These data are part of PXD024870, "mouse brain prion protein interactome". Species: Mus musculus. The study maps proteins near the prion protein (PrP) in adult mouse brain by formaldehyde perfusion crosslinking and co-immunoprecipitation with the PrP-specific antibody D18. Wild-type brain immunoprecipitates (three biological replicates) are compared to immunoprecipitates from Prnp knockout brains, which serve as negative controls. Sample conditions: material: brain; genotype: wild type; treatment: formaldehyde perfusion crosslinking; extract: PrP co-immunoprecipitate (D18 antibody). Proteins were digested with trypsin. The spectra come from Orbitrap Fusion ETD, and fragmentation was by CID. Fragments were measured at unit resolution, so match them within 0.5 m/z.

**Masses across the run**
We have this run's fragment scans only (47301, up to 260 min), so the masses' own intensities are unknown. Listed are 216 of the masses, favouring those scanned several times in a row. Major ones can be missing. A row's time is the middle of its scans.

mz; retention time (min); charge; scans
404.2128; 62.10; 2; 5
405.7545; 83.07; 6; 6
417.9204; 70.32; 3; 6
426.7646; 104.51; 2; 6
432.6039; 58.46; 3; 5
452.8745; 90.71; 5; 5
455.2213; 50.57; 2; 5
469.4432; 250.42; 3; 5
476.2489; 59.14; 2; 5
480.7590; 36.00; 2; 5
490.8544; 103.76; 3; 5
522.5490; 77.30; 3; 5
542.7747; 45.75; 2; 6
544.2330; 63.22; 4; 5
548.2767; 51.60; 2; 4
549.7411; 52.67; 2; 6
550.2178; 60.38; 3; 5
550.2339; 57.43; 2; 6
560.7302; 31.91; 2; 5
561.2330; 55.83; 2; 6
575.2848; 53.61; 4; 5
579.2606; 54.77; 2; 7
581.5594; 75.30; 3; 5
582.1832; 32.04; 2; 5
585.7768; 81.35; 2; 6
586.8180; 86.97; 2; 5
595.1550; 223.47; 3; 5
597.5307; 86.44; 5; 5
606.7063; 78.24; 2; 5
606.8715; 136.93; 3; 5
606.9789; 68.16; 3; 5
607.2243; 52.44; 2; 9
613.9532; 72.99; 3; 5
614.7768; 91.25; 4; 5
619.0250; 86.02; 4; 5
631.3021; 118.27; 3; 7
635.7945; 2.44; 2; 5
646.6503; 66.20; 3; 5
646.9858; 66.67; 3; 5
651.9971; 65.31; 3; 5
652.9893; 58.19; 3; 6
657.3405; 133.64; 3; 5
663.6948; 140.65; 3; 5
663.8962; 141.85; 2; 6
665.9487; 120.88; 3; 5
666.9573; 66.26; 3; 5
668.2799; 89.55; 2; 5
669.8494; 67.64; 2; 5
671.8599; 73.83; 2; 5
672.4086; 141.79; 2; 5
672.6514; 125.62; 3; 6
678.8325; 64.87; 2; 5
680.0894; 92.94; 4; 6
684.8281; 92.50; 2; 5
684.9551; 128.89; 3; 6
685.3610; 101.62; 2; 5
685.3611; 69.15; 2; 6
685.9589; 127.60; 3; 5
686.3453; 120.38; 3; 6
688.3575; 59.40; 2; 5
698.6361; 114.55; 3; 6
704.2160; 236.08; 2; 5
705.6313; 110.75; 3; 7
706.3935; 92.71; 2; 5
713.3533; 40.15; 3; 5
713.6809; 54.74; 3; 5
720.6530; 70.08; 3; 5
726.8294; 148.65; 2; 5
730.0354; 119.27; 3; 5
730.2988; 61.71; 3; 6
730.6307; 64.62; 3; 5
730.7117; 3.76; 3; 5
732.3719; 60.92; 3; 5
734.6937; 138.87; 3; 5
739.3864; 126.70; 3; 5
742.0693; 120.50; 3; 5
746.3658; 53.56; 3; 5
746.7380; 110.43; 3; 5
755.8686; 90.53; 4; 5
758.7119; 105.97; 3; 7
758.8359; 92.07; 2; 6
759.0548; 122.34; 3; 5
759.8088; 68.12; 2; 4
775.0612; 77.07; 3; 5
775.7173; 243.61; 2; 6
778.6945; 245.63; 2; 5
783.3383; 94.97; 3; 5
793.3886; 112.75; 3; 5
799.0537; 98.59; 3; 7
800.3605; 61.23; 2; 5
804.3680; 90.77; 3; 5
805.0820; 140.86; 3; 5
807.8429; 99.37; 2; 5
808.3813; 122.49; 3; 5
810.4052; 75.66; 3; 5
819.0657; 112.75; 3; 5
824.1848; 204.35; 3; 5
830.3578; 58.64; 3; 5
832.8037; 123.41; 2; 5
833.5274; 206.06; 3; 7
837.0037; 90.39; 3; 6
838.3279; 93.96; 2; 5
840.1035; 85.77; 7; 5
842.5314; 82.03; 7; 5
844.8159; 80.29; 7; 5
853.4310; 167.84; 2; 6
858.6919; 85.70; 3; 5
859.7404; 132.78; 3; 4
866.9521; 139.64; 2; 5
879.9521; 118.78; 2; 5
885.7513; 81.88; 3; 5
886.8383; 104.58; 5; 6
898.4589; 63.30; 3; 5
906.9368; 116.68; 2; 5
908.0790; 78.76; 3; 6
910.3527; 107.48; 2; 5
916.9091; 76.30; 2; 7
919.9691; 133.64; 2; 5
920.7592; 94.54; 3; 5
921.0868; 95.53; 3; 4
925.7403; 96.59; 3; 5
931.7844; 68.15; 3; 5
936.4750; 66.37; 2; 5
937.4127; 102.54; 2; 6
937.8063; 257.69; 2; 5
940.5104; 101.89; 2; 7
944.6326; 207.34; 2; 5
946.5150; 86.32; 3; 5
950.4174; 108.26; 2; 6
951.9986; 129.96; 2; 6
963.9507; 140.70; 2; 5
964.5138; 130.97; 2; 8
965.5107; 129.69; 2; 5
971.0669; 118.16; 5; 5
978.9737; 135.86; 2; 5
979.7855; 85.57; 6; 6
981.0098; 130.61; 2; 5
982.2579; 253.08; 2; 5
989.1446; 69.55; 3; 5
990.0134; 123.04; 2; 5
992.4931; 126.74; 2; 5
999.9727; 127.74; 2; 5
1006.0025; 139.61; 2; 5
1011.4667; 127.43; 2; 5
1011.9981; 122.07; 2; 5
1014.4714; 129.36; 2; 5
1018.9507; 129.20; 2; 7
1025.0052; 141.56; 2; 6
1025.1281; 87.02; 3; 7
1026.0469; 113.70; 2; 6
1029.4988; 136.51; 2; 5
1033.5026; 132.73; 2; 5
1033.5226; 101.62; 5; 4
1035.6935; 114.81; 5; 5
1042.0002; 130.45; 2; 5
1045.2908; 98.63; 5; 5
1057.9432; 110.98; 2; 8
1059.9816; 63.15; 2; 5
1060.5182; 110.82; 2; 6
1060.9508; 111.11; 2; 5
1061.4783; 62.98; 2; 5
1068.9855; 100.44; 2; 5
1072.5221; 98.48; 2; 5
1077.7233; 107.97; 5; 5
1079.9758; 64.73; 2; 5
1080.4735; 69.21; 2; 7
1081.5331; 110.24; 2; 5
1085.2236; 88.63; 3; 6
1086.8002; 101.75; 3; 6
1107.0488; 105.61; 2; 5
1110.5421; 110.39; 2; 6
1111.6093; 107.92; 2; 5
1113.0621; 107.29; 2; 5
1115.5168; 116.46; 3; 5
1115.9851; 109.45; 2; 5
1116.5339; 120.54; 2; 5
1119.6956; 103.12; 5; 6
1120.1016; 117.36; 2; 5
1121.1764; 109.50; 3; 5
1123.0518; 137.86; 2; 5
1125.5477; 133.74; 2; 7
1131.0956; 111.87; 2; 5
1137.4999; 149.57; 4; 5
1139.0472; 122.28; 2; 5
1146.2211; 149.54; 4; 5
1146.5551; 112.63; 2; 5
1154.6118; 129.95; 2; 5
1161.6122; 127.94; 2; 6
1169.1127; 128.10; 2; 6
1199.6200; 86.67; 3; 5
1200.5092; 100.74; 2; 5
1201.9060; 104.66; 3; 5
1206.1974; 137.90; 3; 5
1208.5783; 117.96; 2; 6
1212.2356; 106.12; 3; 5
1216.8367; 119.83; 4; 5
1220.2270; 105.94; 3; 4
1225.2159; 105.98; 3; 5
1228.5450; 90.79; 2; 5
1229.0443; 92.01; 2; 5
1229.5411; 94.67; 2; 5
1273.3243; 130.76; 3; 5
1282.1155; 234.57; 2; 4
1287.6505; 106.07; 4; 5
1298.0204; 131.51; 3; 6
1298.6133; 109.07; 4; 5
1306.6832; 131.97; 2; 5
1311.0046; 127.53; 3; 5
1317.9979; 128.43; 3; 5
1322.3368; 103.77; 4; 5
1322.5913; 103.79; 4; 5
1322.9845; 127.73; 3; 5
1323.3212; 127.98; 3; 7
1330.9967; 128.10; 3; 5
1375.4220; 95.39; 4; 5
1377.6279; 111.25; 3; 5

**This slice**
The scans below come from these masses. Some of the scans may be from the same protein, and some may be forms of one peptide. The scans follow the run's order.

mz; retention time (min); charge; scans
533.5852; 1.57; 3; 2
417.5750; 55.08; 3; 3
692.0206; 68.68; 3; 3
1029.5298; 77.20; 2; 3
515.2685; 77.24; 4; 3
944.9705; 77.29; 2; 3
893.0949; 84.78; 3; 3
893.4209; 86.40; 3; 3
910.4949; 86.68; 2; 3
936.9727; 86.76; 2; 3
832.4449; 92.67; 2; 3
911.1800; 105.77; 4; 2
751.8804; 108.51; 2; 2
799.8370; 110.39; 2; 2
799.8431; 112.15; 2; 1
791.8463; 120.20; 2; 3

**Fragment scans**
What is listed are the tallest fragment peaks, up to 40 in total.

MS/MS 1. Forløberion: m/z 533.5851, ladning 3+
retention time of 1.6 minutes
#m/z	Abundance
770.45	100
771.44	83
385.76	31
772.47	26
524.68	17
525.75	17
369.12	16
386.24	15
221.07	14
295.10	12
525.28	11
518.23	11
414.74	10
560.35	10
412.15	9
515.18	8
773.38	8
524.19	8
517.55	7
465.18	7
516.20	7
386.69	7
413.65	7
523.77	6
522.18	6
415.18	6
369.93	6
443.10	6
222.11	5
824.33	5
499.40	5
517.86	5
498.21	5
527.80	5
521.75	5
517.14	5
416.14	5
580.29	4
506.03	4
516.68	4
Candidate: unassigned

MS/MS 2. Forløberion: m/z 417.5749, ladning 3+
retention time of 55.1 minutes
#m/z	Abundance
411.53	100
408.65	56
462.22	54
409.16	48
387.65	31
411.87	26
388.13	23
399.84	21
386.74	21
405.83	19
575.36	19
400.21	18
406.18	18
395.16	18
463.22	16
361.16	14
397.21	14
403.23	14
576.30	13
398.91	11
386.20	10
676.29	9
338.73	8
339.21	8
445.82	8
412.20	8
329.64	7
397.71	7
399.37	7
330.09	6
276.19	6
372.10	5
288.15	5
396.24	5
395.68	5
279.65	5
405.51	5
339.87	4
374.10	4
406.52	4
Candidate: YKGLLTWLEK (toss-up, 45%)
What each peak is: precursor-H2O^3 = 411.53; b4 = 462.22; b5 or y4 = 575.36; y6^2 = 395.16; b4 iso1 = 463.22; y6-H2O^2 = 386.20; y5 or b6 = 676.29; y5^2 or b6^2 = 338.73; y2 = 276.19

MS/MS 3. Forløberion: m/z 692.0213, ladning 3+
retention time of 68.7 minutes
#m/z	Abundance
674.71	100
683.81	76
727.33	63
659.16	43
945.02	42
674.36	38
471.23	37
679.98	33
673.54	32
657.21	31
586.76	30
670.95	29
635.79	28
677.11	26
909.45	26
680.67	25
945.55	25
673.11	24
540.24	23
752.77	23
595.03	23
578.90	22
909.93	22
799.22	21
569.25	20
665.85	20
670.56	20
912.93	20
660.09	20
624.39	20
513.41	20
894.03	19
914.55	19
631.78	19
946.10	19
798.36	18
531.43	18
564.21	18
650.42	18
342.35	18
Candidate: GKATLTVDKSSSTAYM(+15.99)ELR (very likely, 95%)
What each peak is: b14^2 = 674.71; y5 = 727.33; y17^2 = 945.02; b5 = 471.23; y16^2 = 909.45; y18^3 = 673.11; b17^2 = 894.03; b9 = 914.55; y6 = 798.36; y4 = 564.21

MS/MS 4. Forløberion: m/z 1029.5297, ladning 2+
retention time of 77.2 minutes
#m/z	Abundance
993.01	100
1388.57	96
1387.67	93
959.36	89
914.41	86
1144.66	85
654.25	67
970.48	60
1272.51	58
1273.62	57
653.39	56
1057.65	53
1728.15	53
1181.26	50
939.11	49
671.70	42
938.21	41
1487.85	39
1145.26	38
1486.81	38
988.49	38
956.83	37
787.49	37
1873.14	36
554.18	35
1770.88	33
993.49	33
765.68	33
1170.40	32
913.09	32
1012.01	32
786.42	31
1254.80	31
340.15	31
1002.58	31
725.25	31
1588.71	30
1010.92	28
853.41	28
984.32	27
Candidate: GKATLTVDKSSSTAYMELR (toss-up, 60%); GKATLTVDKSSSATYMELR (long shot, 30%)
What each peak is (first sequence): y12 iso1 = 1388.57; y12 = 1387.67; y10 = 1144.66; y8 = 970.48; y11 = 1272.51; y11 iso1 = 1273.62; b7-H2O = 653.39; y9 = 1057.65; b7 = 671.70; y13 iso1 = 1487.85; y13 = 1486.81; y17 = 1873.14; b17 = 1770.88; b8 = 786.42; b4-H2O = 340.15

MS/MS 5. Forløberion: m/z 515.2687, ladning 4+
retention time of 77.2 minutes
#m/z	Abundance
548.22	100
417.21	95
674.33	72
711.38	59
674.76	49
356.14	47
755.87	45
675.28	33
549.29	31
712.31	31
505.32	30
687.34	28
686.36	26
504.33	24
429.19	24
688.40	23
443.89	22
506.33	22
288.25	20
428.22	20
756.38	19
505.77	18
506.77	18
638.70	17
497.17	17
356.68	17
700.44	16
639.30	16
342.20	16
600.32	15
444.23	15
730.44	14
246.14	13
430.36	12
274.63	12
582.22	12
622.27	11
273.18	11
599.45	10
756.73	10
Compared with scan 3, the neutral mass is about 16.00 Da lighter. The peaks in common include that scan's b14^2. Shifted by that mass: scan 3's y4 to 548.22, y5 to 711.38.
Candidate: GKATLTVDKSSSTAYMELR (very likely, 90%)
What each peak is: y4 = 548.22; y3 = 417.21; b14^2 = 674.33; y5 = 711.38; y5^2 = 356.14; b15^2 = 755.87; y4 iso1 = 549.29; y5 iso1 = 712.31; y2 = 288.25; b13^2 = 638.70

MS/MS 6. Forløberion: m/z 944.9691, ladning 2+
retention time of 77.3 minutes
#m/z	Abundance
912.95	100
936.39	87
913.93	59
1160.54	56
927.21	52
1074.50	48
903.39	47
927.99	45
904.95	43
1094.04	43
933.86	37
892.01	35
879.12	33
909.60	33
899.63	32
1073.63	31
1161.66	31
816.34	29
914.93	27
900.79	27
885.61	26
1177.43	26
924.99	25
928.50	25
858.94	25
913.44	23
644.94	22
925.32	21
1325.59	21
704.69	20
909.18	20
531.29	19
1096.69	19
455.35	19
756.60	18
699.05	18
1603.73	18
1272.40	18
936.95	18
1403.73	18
Candidate: ATLTVDKSSSTAYM(+15.99)ELR (likely, 65%); ATLTVDKSSSATYM(+15.99)ELR (long shot, 35%)
What each peak is (first sequence): precursor-H2O^2 = 936.39; y10 = 1160.54; b11-NH3 = 1074.50; b9 = 903.39; y16^2 = 909.60; y7 = 899.63; y9 = 1073.63; y10 iso1 = 1161.66; b8 = 816.34; b9-H2O = 885.61; y15^2 = 858.94; y11^2 = 644.94; b13 = 1325.59; y14 = 1603.73; precursor-NH3^2 = 936.95; y12 = 1403.73

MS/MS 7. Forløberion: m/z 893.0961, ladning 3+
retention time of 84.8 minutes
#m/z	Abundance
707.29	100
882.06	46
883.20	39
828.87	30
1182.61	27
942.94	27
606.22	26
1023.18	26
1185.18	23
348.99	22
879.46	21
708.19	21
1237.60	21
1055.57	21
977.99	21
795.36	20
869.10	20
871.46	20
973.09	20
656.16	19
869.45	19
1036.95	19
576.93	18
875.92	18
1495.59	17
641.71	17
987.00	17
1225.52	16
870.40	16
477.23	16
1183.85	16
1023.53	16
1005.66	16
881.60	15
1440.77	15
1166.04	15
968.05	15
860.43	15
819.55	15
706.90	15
Candidate: VQWKVDNALQSGNSQESVTEQDSK (very likely, 90%)
What each peak is: y6 = 707.29; b15^2 = 828.87; b10 = 1182.61; y5 = 606.22; y3 = 348.99; y6 iso1 = 708.19; y11 = 1237.60; y16^2 = 869.10; b19^2 = 1036.95; y14 = 1495.59; y22^2 = 1225.52; y4 = 477.23; b13 = 1440.77; b15-H2O^2 = 819.55

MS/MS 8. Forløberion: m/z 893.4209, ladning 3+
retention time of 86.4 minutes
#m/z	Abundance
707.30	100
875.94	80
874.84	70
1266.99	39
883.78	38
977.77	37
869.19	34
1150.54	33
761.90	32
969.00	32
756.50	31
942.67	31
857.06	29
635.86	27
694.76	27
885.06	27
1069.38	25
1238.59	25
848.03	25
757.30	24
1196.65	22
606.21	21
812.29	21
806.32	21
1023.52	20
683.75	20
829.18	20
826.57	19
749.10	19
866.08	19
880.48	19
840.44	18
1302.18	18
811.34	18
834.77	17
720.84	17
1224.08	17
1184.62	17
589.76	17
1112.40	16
Compared with scan 7, this peptide measures about 0.97 Da heavier. Shared peaks include scan 7's b15^2, y5, y6 and y16^2.
Candidate: VQWKVDN(+0.98)ALQSGNSQESVTEQDSK (toss-up, 60%); VQ(+0.98)WKVDNALQSGNSQESVTEQDSK (long shot, 15%); VQWKVDNALQSGN(+0.98)SQESVTEQDSK (long shot, 5%)
What each peak is (first sequence): y6 = 707.30; b23^2 = 1266.99; y16^2 = 869.19; y10 = 1150.54; b6 = 756.50; b8 = 942.67; b11^2 = 635.86; y20^2 = 1069.38; y5 = 606.21; y15^2 = 812.29; y7 = 806.32; b15^2 = 829.18

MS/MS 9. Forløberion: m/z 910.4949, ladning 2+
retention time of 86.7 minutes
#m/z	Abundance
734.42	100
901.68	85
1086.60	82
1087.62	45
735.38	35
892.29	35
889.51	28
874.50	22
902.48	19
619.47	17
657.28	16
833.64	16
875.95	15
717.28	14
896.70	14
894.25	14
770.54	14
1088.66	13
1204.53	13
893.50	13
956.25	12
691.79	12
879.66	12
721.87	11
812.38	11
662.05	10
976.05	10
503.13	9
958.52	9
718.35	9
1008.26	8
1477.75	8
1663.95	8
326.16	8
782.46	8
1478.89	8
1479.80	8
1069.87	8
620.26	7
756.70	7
Candidate: RWIYDTSKLASGVPAR (very likely, 90%)
What each peak is: b5 = 734.42; precursor-H2O^2 = 901.68; y11 = 1086.60; y11 iso1 = 1087.62; b5 iso1 = 735.38; b4 = 619.47; y7 = 657.28; b5-NH3 = 717.28; y8 = 770.54; b5-NH3 iso1 = 718.35; y14 or b13 = 1477.75; y15 = 1663.95; b2-NH3 = 326.16; y11-NH3 = 1069.87

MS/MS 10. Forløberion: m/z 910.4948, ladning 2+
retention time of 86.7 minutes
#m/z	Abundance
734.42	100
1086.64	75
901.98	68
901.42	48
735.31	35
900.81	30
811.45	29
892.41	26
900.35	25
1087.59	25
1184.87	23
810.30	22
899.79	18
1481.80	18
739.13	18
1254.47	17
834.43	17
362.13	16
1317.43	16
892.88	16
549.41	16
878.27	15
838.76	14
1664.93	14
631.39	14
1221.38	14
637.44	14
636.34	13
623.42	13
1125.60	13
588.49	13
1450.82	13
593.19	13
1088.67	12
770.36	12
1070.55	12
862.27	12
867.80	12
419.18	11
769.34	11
The same precursor as scan 9 and at about the same time. Recurring here: scan 9's b5, y8 and y11.
Candidate: RWIYDTSKLASGVPAR (toss-up, 60%)
What each peak is: b5 = 734.42; y11 = 1086.64; precursor-H2O^2 = 901.42; b5 iso1 = 735.31; y11 iso1 = 1087.59; y8 = 770.36

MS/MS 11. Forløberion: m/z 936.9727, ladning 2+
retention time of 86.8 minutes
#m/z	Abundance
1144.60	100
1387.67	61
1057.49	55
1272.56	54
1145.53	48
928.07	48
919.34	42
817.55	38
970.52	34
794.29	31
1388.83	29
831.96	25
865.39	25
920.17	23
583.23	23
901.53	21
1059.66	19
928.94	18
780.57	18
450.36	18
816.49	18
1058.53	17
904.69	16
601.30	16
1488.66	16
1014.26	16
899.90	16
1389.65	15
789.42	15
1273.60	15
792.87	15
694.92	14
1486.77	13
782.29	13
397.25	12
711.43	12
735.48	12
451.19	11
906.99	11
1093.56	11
Candidate: ATLTVDKSSSTAYMELR (very likely, 90%); ATLTVDKSSSATYMELR (long shot, 5%)
What each peak is (first sequence): y10 = 1144.60; y12 = 1387.67; y9 = 1057.49; y11 = 1272.56; y10 iso1 = 1145.53; precursor-H2O^2 = 928.07; y8 = 970.52; y14^2 = 794.29; y12 iso1 = 1388.83; y7-H2O = 865.39; b6-H2O = 583.23; y16^2 = 901.53; b8 = 816.49; y9 iso1 = 1058.53; b6 = 601.30; y11 iso1 = 1273.60; y13 = 1486.77; y6 = 782.29; b7-H2O or y5 = 711.43

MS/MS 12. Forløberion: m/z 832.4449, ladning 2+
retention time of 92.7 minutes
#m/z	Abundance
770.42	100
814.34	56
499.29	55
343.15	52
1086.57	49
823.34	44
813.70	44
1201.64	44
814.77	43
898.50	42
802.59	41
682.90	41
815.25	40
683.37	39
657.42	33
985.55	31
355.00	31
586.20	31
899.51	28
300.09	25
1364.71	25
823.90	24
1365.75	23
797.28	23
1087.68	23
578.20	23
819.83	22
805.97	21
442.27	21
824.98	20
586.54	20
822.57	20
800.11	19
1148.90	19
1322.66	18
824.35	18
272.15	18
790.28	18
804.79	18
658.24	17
Against scan 9, this peptide measures about 156.10 Da lighter. The peaks in common include scan 9's y7, y8 and y11. Moved by the same mass: scan 9's b5 to 578.20 (b4 here).
Candidate: WIYDTSKLASGVPAR (near certain, 99%)
What each peak is: y8 = 770.42; y5 = 499.29; y3 = 343.15; y11 = 1086.57; precursor-H2O^2 = 823.34; y12 = 1201.64; y9 = 898.50; y13^2 = 682.90; y7 = 657.42; y10 = 985.55; y6 = 586.20; y9 iso1 = 899.51; b2 = 300.09; y13 = 1364.71; y13 iso1 = 1365.75; y11 iso1 = 1087.68; b4 = 578.20; y4 = 442.27; a2 = 272.15; y7 iso1 = 658.24

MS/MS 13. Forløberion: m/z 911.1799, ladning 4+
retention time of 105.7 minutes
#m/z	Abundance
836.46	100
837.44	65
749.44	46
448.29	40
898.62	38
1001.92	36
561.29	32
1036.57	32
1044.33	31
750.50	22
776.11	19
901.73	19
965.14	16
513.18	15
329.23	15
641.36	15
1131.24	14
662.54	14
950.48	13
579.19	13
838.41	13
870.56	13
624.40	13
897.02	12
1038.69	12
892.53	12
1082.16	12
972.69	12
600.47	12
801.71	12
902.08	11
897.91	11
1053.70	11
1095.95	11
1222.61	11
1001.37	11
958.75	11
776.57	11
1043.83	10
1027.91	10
Candidate: no reliable match

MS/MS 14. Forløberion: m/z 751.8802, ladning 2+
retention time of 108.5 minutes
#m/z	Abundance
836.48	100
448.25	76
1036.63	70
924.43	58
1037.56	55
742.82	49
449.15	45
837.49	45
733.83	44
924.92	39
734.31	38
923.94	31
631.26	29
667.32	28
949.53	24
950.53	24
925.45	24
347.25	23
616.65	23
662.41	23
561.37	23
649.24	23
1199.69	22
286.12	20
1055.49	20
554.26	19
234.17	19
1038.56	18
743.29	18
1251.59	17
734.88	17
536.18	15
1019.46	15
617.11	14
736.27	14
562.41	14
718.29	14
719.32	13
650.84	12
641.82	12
Candidate: DSTYSLSSTLTLSK (near certain, 99%)
What each peak is: y8 = 836.48; y4 = 448.25; y10 = 1036.63; b9-H2O = 924.43; y10 iso1 = 1037.56; precursor-H2O^2 = 742.82; y8 iso1 = 837.49; b6 = 667.32; y9 = 949.53; y3 = 347.25; y6 = 662.41; y5 = 561.37; b6-H2O = 649.24; y11 = 1199.69; b3-H2O = 286.12; b10 = 1055.49; b5 = 554.26; y2 = 234.17; b12-H2O = 1251.59; b5-H2O = 536.18; b7-H2O = 736.27; y12^2 = 650.84; y12-H2O^2 = 641.82

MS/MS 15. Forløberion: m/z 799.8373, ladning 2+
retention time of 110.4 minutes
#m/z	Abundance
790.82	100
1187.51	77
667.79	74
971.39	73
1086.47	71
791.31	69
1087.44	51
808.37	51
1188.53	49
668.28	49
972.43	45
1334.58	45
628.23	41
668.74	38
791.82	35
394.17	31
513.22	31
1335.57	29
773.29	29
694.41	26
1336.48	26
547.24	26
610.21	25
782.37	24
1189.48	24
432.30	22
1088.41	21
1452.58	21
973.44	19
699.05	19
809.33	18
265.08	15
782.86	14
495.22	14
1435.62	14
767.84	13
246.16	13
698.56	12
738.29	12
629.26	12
Candidate: YTFTDYNM(+15.99)DWVK (very likely, 90%)
What each peak is: precursor-H2O^2 = 790.82; y9 = 1187.51; y10^2 = 667.79; y7 = 971.39; y8 = 1086.47; y8 iso1 = 1087.44; y6 = 808.37; y9 iso1 = 1188.53; y7 iso1 = 972.43; y10 = 1334.58; b5 = 628.23; b3-H2O = 394.17; b4 = 513.22; y10 iso1 = 1335.57; b6-H2O = 773.29; y5 = 694.41; y4 = 547.24; b5-H2O = 610.21; y3 = 432.30; b11 = 1452.58; y6 iso1 = 809.33; b2 = 265.08; b4-H2O = 495.22; y11 = 1435.62; y2 = 246.16; b5 iso1 = 629.26

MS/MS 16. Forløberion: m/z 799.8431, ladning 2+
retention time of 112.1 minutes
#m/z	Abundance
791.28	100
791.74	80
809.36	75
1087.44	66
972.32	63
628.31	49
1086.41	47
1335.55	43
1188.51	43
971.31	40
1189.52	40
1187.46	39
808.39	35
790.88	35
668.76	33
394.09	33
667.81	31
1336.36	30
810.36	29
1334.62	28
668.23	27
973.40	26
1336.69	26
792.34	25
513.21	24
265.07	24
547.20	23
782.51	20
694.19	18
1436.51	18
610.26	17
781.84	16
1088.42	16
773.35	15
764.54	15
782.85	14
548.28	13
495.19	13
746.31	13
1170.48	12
The same precursor as scan 15, but 2 min later. The peaks in common include scan 15's y4, y5, y6, y7, y8, y9, y10 and y10^2.
Candidate: YTFTDYNM(+15.99)DWVK (near certain, 99%)
What each peak is: b5 = 628.31; y8 = 1086.41; b10-H2O = 1335.55; y7 = 971.31; y9 = 1187.46; y6 = 808.39; precursor-H2O^2 = 790.88; b3-H2O = 394.09; y10^2 = 667.81; b10-H2O iso1 = 1336.36; y10 = 1334.62; b4 = 513.21; b2 = 265.07; y4 = 547.20; y5 = 694.19; b5-H2O = 610.26; b6-H2O = 773.35; b4-H2O = 495.19; y9-NH3 = 1170.48

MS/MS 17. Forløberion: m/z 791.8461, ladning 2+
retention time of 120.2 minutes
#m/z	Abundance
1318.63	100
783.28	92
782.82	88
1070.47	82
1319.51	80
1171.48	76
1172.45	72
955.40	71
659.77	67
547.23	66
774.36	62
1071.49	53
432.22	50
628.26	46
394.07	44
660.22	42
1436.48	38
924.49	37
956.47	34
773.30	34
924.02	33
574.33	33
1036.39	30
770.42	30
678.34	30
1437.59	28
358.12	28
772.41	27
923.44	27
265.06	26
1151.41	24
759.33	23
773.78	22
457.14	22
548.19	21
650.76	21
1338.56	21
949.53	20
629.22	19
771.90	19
Compared with scan 15, this peptide measures about 15.98 Da lighter. Shared peaks include scan 15's b2, b5, y3 and y4. Moved by the same mass: that scan's b11 to 1436.48, y5 to 678.34, y7 to 955.40, y8 to 1070.47, y9 to 1171.48.
Candidate: YTFTDYNMDWVK (near certain, 99%)
What each peak is: y10 = 1318.63; precursor-H2O^2 = 783.28; y8 = 1070.47; y10 iso1 = 1319.51; y9 = 1171.48; y7 = 955.40; y10^2 = 659.77; y4 = 547.23; y8 iso1 = 1071.49; y3 = 432.22; b5 = 628.26; b3-H2O = 394.07; b11 = 1436.48; y7 iso1 = 956.47; b6-H2O = 773.30; b8 = 1036.39; y5 = 678.34; b11 iso1 = 1437.59; b2 = 265.06; b9 = 1151.41; y4 iso1 = 548.19; y10-H2O^2 = 650.76; b5 iso1 = 629.22

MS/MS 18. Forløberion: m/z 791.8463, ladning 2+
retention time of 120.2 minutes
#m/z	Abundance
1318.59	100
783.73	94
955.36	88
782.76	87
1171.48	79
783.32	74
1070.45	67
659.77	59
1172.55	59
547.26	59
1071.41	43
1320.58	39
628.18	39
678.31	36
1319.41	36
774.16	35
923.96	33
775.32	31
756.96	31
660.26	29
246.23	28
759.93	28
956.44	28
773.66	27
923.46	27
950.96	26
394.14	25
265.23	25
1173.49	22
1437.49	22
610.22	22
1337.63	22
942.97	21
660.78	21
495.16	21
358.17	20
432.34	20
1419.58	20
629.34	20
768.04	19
Same precursor as scan 17 and at about the same time. Recurring here: scan 17's y3, y4, y5, y7, y8, y9, y10 and y10^2.
Candidate: YTFTDYNMDWVK (near certain, 99%)
What each peak is: y10 = 1318.59; y7 = 955.36; precursor-H2O^2 = 782.76; y9 = 1171.48; y8 = 1070.45; y10^2 = 659.77; y9 iso1 = 1172.55; y4 = 547.26; y8 iso1 = 1071.41; b5 = 628.18; y5 = 678.31; y10 iso1 = 1319.41; y2 = 246.23; y7 iso1 = 956.44; b3-H2O = 394.14; b2 = 265.23; b5-H2O = 610.22; b10 = 1337.63; b4-H2O = 495.16; y3 = 432.34; y11 = 1419.58; b5 iso1 = 629.34

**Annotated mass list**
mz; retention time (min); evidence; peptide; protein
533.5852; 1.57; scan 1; unlabelled; -
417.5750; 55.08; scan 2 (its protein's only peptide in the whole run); YKGLLTWLEK (only a guess); Rgsl1, if the peptide is right (rests on one peptide)
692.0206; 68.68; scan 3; GKATLTVDKSSSTAYM(+15.99)ELR; Ighv1-18
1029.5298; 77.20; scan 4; GKATLTVDKSSSTAYMELR (uncertain); Ighv1-18, if the peptide is right
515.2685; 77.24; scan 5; GKATLTVDKSSSTAYMELR; Ighv1-18
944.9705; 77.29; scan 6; ATLTVDKSSSTAYM(+15.99)ELR (uncertain); Ighv1-18, if the peptide is right
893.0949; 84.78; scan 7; VQWKVDNALQSGNSQESVTEQDSK; Anti-lox-1 15C4 light chain (A0A097PUG4)
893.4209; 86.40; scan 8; VQWKVDN(+0.98)ALQSGNSQESVTEQDSK (uncertain); Anti-lox-1 15C4 light chain (A0A097PUG4), if the peptide is right
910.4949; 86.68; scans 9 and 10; RWIYDTSKLASGVPAR; Ig kappa chain V-VI region NQ2-48.2.2 (P04941)
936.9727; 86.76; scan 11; ATLTVDKSSSTAYMELR; Ighv1-18
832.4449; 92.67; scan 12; WIYDTSKLASGVPAR; Ig kappa chain V-VI region NQ2-48.2.2 (P04941)
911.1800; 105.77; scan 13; unlabelled; -
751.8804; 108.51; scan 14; DSTYSLSSTLTLSK; Anti-lox-1 15C4 light chain (A0A097PUG4)
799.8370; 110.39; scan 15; YTFTDYNM(+15.99)DWVK; Ighv1-18
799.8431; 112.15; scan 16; YTFTDYNM(+15.99)DWVK; Ighv1-18
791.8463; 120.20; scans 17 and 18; YTFTDYNMDWVK; Ighv1-18

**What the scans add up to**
- Scans 3, 5, 11, 15, 16, 17 and 18: 3 peptides of Immunoglobulin heavy variable V1-18 (Ighv1-18, A0A0A6YXN4). These scans cover residues 46-57 and 85-103 of its 117 residues. Scans 4 and 6 may belong here too.
- Scans 7 and 14: 2 peptides of Anti-lox-1 15C4 light chain (A0A097PUG4). These scans cover residues 170-207 of its 238 residues. Scan 8 may belong here too.
- Scans 9 and 12: 2 peptides of Ig kappa chain V-VI region NQ2-48.2.2 (P04941). These scans cover residues 45-60 of its 107 residues. Scan 10 may belong here too.